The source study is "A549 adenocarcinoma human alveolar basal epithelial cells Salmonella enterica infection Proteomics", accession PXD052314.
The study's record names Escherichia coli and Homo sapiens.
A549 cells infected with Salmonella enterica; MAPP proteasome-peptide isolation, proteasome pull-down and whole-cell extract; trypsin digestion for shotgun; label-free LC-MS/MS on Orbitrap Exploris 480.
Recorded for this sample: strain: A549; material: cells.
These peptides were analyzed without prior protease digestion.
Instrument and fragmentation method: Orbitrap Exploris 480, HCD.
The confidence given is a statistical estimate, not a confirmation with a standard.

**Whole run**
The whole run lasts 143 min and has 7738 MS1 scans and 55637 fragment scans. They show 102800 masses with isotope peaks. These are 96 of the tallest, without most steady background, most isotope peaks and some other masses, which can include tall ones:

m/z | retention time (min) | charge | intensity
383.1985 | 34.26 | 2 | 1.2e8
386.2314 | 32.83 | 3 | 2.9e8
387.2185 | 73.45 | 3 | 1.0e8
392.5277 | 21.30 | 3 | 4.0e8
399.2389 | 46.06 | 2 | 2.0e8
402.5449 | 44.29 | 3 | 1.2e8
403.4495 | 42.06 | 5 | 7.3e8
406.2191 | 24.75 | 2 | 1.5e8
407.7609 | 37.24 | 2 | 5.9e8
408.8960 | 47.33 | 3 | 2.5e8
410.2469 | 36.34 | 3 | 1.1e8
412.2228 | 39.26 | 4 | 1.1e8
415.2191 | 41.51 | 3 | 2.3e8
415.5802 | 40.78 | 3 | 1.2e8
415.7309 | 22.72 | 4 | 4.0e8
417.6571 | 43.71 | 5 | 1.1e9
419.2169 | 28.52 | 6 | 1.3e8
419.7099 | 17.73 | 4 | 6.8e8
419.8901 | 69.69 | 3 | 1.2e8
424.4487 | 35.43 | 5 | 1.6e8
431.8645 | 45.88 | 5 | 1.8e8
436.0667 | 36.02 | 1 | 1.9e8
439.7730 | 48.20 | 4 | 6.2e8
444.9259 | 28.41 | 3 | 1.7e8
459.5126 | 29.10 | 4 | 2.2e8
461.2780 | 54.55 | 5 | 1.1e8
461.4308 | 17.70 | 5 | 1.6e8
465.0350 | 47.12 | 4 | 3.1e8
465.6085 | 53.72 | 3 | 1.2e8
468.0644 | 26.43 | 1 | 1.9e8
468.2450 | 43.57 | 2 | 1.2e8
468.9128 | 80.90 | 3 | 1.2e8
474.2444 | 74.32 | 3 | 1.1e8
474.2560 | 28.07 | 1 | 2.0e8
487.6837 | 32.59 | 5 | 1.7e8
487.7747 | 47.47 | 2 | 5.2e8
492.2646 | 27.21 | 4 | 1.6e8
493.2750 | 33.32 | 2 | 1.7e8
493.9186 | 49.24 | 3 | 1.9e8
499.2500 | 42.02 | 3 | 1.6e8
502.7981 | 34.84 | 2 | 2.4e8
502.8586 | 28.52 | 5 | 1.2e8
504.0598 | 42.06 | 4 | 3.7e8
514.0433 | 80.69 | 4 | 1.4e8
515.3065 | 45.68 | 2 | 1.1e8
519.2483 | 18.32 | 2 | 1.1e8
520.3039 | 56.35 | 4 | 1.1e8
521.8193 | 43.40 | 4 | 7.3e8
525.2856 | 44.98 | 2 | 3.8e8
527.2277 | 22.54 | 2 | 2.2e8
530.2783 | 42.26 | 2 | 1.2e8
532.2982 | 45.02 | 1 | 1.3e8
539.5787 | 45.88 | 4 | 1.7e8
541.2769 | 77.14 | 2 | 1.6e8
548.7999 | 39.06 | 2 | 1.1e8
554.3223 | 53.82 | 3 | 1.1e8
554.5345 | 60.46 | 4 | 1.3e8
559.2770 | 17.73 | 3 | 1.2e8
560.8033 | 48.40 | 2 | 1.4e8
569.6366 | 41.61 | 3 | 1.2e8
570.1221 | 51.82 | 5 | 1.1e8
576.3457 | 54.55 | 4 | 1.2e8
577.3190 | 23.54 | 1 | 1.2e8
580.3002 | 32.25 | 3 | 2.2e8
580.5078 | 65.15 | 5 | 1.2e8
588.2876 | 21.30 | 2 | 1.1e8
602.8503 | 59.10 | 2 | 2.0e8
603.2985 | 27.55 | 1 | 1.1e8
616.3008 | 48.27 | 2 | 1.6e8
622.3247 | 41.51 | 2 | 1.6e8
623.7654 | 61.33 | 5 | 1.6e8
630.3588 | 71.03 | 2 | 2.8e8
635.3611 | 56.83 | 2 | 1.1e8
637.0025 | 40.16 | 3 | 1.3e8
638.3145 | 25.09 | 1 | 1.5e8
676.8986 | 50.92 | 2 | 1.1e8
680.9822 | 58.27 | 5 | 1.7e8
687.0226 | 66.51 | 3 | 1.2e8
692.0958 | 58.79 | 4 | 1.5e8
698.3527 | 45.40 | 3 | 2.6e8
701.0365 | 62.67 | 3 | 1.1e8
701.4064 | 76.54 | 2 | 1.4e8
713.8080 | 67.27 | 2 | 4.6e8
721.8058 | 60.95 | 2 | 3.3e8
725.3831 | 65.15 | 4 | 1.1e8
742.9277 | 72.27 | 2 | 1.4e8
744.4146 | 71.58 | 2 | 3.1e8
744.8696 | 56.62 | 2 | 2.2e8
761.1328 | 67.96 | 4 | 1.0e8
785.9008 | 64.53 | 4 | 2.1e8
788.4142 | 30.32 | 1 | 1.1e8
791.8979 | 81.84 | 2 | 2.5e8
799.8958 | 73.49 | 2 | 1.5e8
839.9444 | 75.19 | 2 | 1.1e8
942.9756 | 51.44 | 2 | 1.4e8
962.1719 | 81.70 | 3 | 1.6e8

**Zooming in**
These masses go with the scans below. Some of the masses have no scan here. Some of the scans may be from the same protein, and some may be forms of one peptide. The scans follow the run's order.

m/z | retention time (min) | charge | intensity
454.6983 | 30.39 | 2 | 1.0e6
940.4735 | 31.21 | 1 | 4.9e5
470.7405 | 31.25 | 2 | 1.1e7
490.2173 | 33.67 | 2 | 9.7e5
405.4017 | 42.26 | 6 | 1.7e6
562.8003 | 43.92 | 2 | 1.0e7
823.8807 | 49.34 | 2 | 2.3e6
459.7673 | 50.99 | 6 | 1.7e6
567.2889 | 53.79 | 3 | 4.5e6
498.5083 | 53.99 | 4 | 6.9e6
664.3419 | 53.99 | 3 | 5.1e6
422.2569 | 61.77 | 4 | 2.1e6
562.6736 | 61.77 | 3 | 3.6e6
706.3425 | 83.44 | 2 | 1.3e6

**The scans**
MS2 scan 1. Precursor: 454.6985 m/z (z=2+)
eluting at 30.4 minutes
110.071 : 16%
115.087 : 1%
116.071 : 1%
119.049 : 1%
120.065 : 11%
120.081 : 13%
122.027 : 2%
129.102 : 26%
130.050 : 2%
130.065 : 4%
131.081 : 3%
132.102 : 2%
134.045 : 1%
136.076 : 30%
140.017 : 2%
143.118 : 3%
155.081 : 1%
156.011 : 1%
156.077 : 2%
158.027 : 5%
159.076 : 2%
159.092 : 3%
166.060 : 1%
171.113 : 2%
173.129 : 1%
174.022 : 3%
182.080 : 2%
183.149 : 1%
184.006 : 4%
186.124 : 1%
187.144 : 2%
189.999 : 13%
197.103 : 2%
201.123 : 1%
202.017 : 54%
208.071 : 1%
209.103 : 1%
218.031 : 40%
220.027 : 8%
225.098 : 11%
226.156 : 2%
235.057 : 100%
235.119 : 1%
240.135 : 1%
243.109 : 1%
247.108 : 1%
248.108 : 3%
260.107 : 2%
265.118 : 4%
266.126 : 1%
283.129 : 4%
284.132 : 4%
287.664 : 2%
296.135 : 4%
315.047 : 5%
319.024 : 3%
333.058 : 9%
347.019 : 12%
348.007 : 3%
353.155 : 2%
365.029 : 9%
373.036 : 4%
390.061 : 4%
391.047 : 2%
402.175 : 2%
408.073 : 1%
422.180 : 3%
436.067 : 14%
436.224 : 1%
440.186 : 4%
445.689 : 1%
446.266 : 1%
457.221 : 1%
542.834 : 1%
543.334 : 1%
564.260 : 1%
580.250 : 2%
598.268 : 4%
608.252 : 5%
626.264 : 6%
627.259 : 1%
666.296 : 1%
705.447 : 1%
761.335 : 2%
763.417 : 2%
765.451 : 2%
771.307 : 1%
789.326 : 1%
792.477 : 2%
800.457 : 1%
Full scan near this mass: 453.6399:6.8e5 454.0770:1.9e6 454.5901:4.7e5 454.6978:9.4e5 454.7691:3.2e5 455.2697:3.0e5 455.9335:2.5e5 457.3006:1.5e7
Assigned peaks:
120.07 → y1
283.13 → y2
225.10 → b2
296.14 → b3
353.16 → b4
440.19 → b5
626.26 → b6
789.33 → b7
265.12 → y2-H2O
666.30 → y6-H2O
402.18 → y7-H2O 2+
422.18 → b5-H2O
608.25 → b6-H2O
771.31 → b7-H2O
197.10 → a2
598.27 → a6
761.34 → a7
445.69 → precursor-H2O 2+
266.13 → int. HAG
110.07 → H immonium
136.08 → Y immonium
159.09 → W immonium
Call: SHAGSWYT
Reliability: 99%
From: Protein MEMO1 (MEMO1, Q9Y316)

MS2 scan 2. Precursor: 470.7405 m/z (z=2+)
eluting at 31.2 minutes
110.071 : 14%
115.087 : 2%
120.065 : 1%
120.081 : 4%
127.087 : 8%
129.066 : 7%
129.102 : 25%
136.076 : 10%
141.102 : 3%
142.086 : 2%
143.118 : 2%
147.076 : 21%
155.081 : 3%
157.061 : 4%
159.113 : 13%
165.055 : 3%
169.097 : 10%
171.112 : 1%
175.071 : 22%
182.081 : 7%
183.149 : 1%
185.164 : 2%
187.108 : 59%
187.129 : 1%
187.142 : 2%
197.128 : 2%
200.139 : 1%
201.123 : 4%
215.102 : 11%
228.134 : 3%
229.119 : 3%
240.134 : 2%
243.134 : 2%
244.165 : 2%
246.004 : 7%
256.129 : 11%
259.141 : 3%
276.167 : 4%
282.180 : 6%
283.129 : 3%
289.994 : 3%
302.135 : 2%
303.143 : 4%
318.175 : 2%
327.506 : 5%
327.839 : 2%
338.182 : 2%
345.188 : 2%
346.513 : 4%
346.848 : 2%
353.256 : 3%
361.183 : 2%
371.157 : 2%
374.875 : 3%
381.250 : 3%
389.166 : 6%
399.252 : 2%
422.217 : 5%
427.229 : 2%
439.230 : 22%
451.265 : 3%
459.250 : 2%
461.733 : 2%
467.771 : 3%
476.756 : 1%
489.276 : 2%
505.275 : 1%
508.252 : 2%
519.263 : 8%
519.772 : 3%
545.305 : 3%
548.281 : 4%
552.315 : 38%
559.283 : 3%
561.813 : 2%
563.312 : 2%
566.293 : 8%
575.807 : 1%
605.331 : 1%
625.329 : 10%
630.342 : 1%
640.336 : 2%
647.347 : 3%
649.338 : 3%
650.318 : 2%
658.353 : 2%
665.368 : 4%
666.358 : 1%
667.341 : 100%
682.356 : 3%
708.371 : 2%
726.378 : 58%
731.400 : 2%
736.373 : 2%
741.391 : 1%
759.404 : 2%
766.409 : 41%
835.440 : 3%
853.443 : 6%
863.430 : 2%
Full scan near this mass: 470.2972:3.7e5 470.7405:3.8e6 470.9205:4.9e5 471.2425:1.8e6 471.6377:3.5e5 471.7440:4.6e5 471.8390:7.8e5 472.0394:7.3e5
Assigned peaks:
120.07 → y1
276.17 → y2
439.23 → y3
552.32 → y4
667.34 → y5
766.41 → y6
853.44 → y7
175.07 → b2
389.17 → b4
259.14 → y2-NH3
650.32 → y5-NH3
157.06 → b2-H2O
256.13 → b3-H2O
371.16 → b4-H2O
147.08 → a2
461.73 → precursor-H2O 2+
159.11 → int. SV-CO
169.10 → int. SV-H2O
187.11 → int. SV
201.12 → int. DI-CO
215.10 → int. VD
229.12 → int. DI
302.14 → int. SVD
548.28 → int. DIYR
136.08 → Y immonium
Call: SSVDIYRT
Reliability: 99%
From: Protein MEMO1 (MEMO1, Q9Y316)

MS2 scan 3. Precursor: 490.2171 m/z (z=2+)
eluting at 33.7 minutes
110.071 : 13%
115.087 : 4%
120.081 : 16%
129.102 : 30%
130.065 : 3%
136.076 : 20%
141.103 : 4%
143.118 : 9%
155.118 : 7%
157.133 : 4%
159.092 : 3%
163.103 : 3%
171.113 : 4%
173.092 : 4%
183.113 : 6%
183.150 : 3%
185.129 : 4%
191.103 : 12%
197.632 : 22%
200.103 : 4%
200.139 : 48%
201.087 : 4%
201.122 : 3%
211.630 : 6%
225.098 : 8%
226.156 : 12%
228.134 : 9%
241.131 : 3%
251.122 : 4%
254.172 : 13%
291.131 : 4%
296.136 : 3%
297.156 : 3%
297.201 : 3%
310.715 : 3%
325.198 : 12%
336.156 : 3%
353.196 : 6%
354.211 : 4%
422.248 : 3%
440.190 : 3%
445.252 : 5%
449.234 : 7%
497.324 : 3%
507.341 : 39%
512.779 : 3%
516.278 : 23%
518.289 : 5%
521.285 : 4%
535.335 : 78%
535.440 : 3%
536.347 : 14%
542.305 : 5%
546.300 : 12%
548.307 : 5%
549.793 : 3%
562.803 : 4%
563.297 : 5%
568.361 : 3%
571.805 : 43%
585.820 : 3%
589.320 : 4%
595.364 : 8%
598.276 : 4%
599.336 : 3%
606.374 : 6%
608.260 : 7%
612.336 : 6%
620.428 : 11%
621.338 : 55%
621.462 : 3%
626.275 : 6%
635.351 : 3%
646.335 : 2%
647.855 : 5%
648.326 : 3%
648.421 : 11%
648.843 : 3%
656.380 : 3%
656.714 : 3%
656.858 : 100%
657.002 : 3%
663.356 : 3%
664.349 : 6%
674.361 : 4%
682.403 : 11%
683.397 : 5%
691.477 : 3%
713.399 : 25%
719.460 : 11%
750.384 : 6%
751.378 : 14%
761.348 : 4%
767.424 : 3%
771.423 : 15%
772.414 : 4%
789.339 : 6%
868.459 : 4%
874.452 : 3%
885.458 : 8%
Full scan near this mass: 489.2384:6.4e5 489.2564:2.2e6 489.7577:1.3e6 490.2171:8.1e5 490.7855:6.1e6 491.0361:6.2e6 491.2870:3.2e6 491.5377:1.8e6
Relative to scan 1, this peptide measures about 71.04 Da heavier. Recurring here: that scan's b2, b3, b5, b6 and b7. Shifted by that mass: that scan's y1 to 191.10 (y2 here).
Assigned peaks:
191.10 → y2
225.10 → b2
296.14 → b3
440.19 → b5
626.28 → b6
789.34 → b7
173.09 → y2-H2O
336.16 → y3-H2O
608.26 → b6-H2O
598.28 → a6
110.07 → H immonium
136.08 → Y immonium
159.09 → W immonium
Call: SHAGSWYTA
Reliability: 90%
From: Protein MEMO1 (MEMO1, Q9Y316)
Another precursor seems to contribute: PRAPIIAVTRNPQTARQA, 4+, precursor 490.79. Ions: b3 325.20, y4 445.25, b5 535.34, y5 546.30, b6 648.42, y6 674.36, b7 719.46, y8 885.46

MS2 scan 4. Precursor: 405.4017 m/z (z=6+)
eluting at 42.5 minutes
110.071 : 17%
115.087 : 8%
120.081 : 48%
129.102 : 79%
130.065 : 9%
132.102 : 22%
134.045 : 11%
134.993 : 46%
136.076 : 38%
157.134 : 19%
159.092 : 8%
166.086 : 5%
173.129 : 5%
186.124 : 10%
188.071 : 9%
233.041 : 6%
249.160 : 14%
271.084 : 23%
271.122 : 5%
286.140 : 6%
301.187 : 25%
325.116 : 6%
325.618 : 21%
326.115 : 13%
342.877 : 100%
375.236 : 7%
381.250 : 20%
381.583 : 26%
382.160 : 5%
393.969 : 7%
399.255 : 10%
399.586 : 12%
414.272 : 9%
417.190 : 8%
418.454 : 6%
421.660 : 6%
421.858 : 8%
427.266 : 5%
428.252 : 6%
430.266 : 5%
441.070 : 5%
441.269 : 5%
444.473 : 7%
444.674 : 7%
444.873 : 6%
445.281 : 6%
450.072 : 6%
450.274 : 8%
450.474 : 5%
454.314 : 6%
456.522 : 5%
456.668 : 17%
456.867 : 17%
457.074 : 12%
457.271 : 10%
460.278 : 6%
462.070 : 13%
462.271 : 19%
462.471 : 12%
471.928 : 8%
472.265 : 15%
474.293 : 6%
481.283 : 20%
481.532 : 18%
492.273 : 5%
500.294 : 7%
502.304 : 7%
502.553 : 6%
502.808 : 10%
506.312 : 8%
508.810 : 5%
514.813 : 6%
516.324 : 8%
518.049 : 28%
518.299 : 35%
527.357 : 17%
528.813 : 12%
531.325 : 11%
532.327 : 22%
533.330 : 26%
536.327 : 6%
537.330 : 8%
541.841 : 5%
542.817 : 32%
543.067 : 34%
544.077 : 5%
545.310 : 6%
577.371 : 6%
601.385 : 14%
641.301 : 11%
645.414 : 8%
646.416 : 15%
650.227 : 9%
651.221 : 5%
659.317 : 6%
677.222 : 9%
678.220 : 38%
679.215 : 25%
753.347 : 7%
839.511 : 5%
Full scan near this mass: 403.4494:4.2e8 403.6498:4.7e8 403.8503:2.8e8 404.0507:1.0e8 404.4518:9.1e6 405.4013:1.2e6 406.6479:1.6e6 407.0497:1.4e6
Assigned peaks: -
Call: unidentified

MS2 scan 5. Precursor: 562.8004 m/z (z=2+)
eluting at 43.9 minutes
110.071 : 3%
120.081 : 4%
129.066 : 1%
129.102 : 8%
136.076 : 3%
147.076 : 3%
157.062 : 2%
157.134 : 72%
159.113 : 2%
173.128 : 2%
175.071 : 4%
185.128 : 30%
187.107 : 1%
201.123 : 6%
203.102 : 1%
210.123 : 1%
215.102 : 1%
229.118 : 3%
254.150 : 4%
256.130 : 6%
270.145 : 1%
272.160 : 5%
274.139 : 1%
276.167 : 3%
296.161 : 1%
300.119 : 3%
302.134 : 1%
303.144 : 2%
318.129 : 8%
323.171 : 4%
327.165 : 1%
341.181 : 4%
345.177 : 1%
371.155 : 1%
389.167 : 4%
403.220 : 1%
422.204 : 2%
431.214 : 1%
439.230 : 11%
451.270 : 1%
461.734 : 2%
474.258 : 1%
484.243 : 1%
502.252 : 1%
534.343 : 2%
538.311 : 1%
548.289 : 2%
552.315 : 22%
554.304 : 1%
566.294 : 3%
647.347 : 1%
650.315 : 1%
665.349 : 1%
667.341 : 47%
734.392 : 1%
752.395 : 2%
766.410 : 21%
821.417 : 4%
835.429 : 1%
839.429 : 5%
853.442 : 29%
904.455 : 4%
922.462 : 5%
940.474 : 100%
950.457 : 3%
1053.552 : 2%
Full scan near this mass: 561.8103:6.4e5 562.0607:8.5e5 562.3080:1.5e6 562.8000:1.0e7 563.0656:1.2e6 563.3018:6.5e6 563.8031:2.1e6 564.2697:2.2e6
Against scan 2, the neutral mass is about 184.12 Da heavier. The peaks in common include scan 2's y2, y3, y4, y5, y6 and y7.
Assigned peaks:
276.17 → y2
439.23 → y3
552.32 → y4
667.34 → y5
766.41 → y6
853.44 → y7
940.47 → y8
1053.55 → y9
185.13 → b2
272.16 → b3
422.20 → y3-NH3
650.32 → y5-NH3
835.43 → y7-H2O
922.46 → y8-H2O
461.73 → y8-H2O 2+
254.15 → b3-H2O
341.18 → b4-H2O
157.13 → a2
147.08 → int. SS-CO
157.06 → int. SS-H2O
159.11 → int. SV-CO
173.13 → int. LS-CO
175.07 → int. SS
187.11 → int. SV
201.12 → int. LS
215.10 → int. VD
229.12 → int. DI
256.13 → int. SSV-H2O
274.14 → int. SSV
302.13 → int. SVD
389.17 → int. SSVD
136.08 → Y immonium
Call: ALSSVDIYRT
Reliability: 99%
From: Protein MEMO1 (MEMO1, Q9Y316)

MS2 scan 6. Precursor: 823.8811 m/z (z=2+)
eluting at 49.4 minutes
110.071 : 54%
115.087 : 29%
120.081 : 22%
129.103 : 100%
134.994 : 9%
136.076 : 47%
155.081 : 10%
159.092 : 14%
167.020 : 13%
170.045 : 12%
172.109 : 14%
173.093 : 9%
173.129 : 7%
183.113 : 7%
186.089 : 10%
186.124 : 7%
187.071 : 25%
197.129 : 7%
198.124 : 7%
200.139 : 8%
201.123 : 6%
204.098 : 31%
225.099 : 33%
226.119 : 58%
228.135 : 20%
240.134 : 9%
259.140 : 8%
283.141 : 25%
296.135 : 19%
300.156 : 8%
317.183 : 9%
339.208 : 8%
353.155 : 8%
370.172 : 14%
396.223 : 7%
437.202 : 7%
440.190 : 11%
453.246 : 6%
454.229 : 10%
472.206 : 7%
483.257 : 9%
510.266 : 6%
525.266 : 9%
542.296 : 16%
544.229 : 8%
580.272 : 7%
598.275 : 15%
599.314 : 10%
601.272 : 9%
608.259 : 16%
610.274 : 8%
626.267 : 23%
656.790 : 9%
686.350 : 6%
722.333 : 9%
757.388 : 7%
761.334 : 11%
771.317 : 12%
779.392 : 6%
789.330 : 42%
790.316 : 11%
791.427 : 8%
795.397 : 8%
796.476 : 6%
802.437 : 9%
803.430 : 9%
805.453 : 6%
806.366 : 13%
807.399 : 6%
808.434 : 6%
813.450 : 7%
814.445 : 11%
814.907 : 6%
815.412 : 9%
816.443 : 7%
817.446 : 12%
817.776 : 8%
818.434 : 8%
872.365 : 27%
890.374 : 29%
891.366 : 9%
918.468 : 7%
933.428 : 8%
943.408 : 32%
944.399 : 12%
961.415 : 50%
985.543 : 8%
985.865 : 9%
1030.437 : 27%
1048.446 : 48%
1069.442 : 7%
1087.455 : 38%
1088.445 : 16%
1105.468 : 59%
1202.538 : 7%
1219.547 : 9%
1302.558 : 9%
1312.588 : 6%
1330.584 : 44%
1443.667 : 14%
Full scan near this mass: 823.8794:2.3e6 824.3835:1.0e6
Against scan 3, this peptide measures about 667.33 Da heavier. Recurring here: scan 3's b2, b3, b5, b6 and b7.
Assigned peaks:
204.10 → y2
317.18 → y3
542.30 → y5
599.31 → y6
686.35 → y7
757.39 → y8
225.10 → b2
296.14 → b3
353.16 → b4
440.19 → b5
626.27 → b6
789.33 → b7
890.37 → b8
961.42 → b9
1048.45 → b10
1105.47 → b11
1202.54 → b12
1330.58 → b13
1443.67 → b14
722.33 → b14 2+
186.09 → y2-H2O
187.07 → y2-NH3
300.16 → y3-NH3
525.27 → y5-NH3
608.26 → b6-H2O
771.32 → b7-H2O
872.37 → b8-H2O
943.41 → b9-H2O
472.21 → b9-H2O 2+
1030.44 → b10-H2O
1087.46 → b11-H2O
544.23 → b11-H2O 2+
1312.59 → b13-H2O
656.79 → b13-H2O 2+
598.28 → a6
761.33 → a7
933.43 → a9
155.08 → int. GP
173.09 → int. TA
198.12 → int. PQ-CO
200.14 → int. LN-CO
226.12 → int. PQ
228.14 → int. LN
283.14 → int. GPQ
370.17 → int. SGPQ
396.22 → int. GPQL
453.25 → int. PQLN
110.07 → H immonium
136.08 → Y immonium
159.09 → W immonium
Call: SHAGSWYTASGPQLNA
Reliability: 99%
From: Protein MEMO1 (MEMO1, Q9Y316)

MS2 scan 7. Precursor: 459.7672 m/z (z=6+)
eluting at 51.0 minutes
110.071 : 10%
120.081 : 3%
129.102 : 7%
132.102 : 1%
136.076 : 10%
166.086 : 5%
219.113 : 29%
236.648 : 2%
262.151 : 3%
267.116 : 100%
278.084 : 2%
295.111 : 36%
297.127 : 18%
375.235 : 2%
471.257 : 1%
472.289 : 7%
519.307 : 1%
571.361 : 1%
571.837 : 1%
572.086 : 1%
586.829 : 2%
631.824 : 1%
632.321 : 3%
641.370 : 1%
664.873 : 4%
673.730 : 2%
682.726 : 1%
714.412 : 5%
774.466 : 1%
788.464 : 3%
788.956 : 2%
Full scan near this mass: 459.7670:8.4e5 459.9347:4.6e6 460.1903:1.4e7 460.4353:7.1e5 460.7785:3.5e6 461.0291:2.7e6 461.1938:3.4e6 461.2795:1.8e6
Assigned peaks:
262.15 → y2
375.24 → y3
472.29 → y4
236.65 → y4 2+
571.36 → y5
471.26 → b4
682.73 → b18 3+
120.08 → b2-H2O 2+
110.07 → H immonium
Call: KQVDPSITRRIFILGPSHHVPLSR
Reliability: 90%
From: Protein MEMO1 (MEMO1, Q9Y316)

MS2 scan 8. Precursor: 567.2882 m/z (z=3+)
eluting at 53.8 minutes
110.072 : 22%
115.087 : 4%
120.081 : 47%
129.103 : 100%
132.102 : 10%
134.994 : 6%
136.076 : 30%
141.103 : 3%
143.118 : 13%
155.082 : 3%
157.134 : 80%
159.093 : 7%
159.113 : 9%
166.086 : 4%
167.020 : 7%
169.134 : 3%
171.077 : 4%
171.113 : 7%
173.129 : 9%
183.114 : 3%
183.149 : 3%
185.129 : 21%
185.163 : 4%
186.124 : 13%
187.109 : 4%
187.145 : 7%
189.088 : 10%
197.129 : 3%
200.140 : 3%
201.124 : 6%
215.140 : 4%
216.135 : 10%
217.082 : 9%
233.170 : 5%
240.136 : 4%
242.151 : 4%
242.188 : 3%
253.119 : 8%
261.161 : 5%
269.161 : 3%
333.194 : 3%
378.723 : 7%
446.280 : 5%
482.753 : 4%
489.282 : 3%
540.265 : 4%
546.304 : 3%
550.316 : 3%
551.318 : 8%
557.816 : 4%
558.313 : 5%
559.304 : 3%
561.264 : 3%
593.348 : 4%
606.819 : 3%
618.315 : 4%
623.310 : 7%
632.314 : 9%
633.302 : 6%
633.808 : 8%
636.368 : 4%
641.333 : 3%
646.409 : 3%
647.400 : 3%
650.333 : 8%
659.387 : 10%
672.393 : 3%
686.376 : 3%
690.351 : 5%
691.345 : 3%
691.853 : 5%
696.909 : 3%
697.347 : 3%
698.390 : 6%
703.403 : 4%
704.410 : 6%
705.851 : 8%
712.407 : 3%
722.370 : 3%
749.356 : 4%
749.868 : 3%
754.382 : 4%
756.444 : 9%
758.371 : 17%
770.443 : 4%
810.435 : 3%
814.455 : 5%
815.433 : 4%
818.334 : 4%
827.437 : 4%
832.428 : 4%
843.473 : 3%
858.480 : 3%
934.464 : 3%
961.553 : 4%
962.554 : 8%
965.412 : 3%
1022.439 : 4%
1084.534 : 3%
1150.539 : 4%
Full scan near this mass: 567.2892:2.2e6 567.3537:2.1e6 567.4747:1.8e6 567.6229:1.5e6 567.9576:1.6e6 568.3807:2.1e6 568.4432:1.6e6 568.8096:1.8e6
Assigned peaks:
253.12 → y2
551.32 → y5
698.39 → y6
827.44 → y7
1084.53 → y9
606.82 → y10 2+
650.33 → y11 2+
758.37 → y13 2+
185.13 → b2
641.33 → y11-H2O 2+
705.85 → y12-H2O 2+
157.13 → a2
333.19 → int. FGK
446.28 → int. FGKL
120.08 → F immonium
Call: ALSESKEQEFGKLFS
Reliability: 99%
From: Protein MEMO1 (MEMO1, Q9Y316)

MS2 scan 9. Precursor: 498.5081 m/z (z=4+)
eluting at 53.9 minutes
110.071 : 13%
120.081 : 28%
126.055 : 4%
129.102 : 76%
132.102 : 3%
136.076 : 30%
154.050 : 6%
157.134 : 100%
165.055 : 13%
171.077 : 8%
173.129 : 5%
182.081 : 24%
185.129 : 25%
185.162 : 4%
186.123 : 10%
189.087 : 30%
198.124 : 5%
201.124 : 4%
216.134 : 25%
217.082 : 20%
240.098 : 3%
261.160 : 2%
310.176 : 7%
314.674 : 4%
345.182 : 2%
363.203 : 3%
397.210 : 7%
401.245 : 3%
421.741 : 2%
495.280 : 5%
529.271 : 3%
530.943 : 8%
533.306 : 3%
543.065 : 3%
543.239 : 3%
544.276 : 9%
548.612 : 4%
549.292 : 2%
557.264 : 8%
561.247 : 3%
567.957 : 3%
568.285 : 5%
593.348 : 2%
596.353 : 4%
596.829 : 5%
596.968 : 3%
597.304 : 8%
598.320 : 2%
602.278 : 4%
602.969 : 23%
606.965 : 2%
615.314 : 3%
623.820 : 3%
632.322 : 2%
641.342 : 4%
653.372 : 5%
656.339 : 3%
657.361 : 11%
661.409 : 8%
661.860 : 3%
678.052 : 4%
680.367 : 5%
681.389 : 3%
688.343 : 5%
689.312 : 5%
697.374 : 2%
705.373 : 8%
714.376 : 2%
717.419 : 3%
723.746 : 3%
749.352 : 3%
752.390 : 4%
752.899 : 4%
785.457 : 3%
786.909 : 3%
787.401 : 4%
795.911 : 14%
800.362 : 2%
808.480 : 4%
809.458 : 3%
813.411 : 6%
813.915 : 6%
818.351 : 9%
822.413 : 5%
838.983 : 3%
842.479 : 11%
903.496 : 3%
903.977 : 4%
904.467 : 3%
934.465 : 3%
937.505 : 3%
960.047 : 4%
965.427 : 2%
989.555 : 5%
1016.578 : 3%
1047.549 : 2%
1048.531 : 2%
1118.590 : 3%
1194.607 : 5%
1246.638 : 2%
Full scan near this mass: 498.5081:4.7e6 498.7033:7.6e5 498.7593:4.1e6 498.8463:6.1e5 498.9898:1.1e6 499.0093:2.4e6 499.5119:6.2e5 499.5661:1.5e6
Relative to scan 8, this peptide measures about 291.16 Da heavier. The peaks in common include that scan's b2. Shifted by that mass, divided by the ion's charge: that scan's y2 to 544.28 (y4 here), y5 to 842.48 (y7 here), y6 to 989.56 (y8 here), y7 to 1118.59 (y9 here), y10 2+ to 752.39 (y12 2+ here).
Assigned peaks:
182.08 → y1
310.18 → y2
397.21 → y3
544.28 → y4
657.36 → y5
785.46 → y6
842.48 → y7
421.74 → y7 2+
989.56 → y8
495.28 → y8 2+
1118.59 → y9
1246.64 → y10
688.34 → y11 2+
752.39 → y12 2+
795.91 → y13 2+
530.94 → y13 3+
602.97 → y15 3+
185.13 → b2
615.31 → y10-NH3 2+
786.91 → y13-H2O 2+
787.40 → y13-NH3 2+
598.32 → b6-H2O
157.13 → a2
173.13 → int. LS-CO
186.12 → int. GK
189.09 → int. SE-CO
198.12 → int. SK-H2O
201.12 → int. LS
216.13 → int. SK
217.08 → int. SE
261.16 → int. LF
363.20 → int. FSK
120.08 → F immonium
136.08 → Y immonium
Call: ALSESKEQEFGKLFSKY
Reliability: 99%
From: Protein MEMO1 (MEMO1, Q9Y316)

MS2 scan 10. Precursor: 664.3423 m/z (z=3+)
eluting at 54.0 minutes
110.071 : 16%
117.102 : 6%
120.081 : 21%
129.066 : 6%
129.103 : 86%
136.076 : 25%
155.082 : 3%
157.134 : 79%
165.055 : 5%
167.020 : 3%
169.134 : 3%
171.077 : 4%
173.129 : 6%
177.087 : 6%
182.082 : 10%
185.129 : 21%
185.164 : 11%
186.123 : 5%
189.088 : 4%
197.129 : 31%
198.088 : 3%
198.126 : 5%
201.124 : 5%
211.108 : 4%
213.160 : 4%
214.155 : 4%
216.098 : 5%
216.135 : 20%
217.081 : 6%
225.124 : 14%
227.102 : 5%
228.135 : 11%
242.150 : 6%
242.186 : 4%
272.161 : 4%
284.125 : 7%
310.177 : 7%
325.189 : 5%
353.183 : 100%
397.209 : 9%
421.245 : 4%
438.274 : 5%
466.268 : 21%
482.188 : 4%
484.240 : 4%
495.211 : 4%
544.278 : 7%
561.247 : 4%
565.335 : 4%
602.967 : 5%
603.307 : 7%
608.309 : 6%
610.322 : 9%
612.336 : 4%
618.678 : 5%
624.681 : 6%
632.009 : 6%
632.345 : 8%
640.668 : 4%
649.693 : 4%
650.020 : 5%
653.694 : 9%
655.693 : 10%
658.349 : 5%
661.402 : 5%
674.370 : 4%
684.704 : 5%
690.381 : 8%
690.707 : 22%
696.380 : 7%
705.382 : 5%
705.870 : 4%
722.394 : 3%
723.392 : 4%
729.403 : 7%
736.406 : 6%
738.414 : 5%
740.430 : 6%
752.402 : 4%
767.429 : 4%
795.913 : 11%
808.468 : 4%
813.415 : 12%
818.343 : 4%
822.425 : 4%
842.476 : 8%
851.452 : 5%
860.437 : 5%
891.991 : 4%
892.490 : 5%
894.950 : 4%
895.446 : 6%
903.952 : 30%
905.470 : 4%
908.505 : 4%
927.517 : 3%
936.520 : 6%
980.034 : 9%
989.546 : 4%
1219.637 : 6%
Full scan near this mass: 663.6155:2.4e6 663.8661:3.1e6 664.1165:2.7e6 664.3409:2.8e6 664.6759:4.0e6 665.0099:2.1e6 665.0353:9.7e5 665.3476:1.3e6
Same neutral mass as scan 9, at another charge and at about the same time. Shared peaks include that scan's y2, y3, y4, y7, y8, y12 2+, y13 2+ and y15 3+.
Assigned peaks:
182.08 → y1
310.18 → y2
397.21 → y3
544.28 → y4
842.48 → y7
989.55 → y8
752.40 → y12 2+
795.91 → y13 2+
860.44 → y14 2+
903.95 → y15 2+
602.97 → y15 3+
640.67 → y16 3+
185.13 → b2
272.16 → b3
905.47 → b16 2+
894.95 → y15-H2O 2+
895.45 → y15-NH3 2+
157.13 → a2
120.08 → F immonium
136.08 → Y immonium
603.31 → y15 3+ M+1
Call: ALSESKEQEFGKLFSKY
Reliability: 99%
From: Protein MEMO1 (MEMO1, Q9Y316)

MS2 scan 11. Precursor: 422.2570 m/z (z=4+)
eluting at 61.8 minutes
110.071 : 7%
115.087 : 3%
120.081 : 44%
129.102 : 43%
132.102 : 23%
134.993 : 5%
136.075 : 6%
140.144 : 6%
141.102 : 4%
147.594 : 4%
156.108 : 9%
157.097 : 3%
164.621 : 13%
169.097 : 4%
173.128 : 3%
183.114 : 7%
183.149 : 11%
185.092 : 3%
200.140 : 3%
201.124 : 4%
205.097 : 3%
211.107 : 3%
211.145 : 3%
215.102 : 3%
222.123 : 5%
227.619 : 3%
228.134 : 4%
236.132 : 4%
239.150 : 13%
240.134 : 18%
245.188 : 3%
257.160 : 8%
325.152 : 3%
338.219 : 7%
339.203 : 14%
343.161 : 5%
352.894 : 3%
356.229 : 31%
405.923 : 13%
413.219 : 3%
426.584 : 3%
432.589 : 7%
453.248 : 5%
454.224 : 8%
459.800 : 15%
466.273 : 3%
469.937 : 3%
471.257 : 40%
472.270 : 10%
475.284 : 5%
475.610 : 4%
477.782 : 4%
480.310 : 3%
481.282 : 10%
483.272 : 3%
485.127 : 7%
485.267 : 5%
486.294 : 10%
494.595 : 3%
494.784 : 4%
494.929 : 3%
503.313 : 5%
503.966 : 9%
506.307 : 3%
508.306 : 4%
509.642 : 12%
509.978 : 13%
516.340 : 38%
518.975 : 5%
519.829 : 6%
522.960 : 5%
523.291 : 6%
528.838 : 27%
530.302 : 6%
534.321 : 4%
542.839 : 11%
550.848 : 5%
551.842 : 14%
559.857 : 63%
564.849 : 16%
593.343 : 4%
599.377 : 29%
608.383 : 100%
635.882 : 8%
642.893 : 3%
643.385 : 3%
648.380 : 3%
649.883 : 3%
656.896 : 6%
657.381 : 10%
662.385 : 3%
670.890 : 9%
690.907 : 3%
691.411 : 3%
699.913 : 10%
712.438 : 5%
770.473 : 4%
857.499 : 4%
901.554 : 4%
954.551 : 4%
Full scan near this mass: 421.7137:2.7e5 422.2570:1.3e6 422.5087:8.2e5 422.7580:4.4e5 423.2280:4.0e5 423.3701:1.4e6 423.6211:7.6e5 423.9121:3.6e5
Assigned peaks:
132.10 → y1
245.19 → y2
459.80 → y7 2+
516.34 → y8 2+
559.86 → y9 2+
608.38 → y10 2+
405.92 → y10 3+
257.16 → b2
356.23 → b3
471.26 → b4
236.13 → b4 2+
481.28 → b12 3+
518.98 → b13 3+
901.55 → y7-NH3
550.85 → y9-H2O 2+
599.38 → y10-H2O 2+
656.90 → y11-H2O 2+
657.38 → y11-NH3 2+
239.15 → b2-H2O
240.13 → b2-NH3
120.08 → b2-H2O 2+
338.22 → b3-H2O
339.20 → b3-NH3
453.25 → b4-H2O
454.22 → b4-NH3
227.62 → b4-NH3 2+
157.10 → int. PS-CO
173.13 → int. SI-CO
183.11 → int. SI-H2O
185.09 → int. PS
200.14 → int. QV-CO
201.12 → int. SI
215.10 → int. VD
228.13 → int. QV
343.16 → int. QVD
Call: KQVDPSITRRIFIL
Reliability: 99%
From: Protein MEMO1 (MEMO1, Q9Y316)

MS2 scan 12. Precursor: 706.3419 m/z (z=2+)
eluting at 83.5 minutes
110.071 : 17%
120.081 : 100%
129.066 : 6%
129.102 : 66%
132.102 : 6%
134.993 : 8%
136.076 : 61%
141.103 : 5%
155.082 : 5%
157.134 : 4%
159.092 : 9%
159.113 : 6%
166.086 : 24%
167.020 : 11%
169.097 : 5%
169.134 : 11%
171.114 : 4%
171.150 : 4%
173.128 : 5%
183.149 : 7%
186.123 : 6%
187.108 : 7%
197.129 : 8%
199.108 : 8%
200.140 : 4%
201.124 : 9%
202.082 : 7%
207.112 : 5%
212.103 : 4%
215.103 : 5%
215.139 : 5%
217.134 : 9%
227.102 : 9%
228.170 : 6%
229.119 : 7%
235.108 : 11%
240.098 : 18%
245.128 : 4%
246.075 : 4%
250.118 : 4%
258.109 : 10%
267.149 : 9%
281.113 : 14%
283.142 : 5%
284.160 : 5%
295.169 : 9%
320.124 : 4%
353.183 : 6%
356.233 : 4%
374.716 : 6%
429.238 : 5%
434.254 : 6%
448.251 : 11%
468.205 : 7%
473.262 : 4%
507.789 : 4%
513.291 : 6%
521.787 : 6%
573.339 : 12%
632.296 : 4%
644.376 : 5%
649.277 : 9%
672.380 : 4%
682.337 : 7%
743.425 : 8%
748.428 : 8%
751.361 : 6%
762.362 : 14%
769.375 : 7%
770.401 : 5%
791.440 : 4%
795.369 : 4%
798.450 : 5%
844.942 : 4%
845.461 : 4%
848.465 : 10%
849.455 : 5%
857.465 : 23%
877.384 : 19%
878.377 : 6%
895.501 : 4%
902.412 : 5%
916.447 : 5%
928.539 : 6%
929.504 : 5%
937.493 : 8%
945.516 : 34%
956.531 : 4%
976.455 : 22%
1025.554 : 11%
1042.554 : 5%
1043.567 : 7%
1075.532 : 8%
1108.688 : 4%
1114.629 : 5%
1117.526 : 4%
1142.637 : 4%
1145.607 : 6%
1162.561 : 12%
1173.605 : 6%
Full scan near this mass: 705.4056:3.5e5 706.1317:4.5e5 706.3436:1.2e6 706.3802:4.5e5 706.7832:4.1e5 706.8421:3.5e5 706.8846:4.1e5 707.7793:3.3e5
Assigned peaks:
132.10 → y1
295.17 → y2
258.11 → b2
682.34 → b6
769.38 → b7
916.45 → b8
1117.53 → b10
240.10 → b2-H2O
353.18 → b3-H2O
468.21 → b4-H2O
751.36 → b7-H2O
284.16 → int. PVS
120.08 → F immonium
136.08 → Y immonium
Call: EQLDPVSFSNYL
Reliability: 90%
From: Protein MEMO1 (MEMO1, Q9Y316)

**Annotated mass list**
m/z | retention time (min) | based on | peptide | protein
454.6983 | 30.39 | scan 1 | SHAGSWYT | MEMO1
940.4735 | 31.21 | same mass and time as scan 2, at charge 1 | SSVDIYRT | MEMO1
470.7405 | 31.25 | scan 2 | SSVDIYRT | MEMO1
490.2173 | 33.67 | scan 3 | SHAGSWYTA | MEMO1
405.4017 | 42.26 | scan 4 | unassigned | -
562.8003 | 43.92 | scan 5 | ALSSVDIYRT | MEMO1
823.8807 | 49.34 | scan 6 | SHAGSWYTASGPQLNA | MEMO1
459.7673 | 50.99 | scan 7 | KQVDPSITRRIFILGPSHHVPLSR | MEMO1
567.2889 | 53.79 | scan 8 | ALSESKEQEFGKLFS | MEMO1
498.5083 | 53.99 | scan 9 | ALSESKEQEFGKLFSKY | MEMO1
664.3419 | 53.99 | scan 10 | ALSESKEQEFGKLFSKY | MEMO1
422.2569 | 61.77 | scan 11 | KQVDPSITRRIFIL | MEMO1
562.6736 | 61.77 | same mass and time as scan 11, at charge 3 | KQVDPSITRRIFIL | MEMO1
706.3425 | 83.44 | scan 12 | EQLDPVSFSNYL | MEMO1

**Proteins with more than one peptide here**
- Scans 1, 2, 3, 5, 6, 7, 8, 9, 10, 11 and 12: 10 peptides of Protein MEMO1 (MEMO1, Q9Y316). These scans cover residues 11-26, 64-87, 89-98, 160-176 and 225-236 of its 297 residues.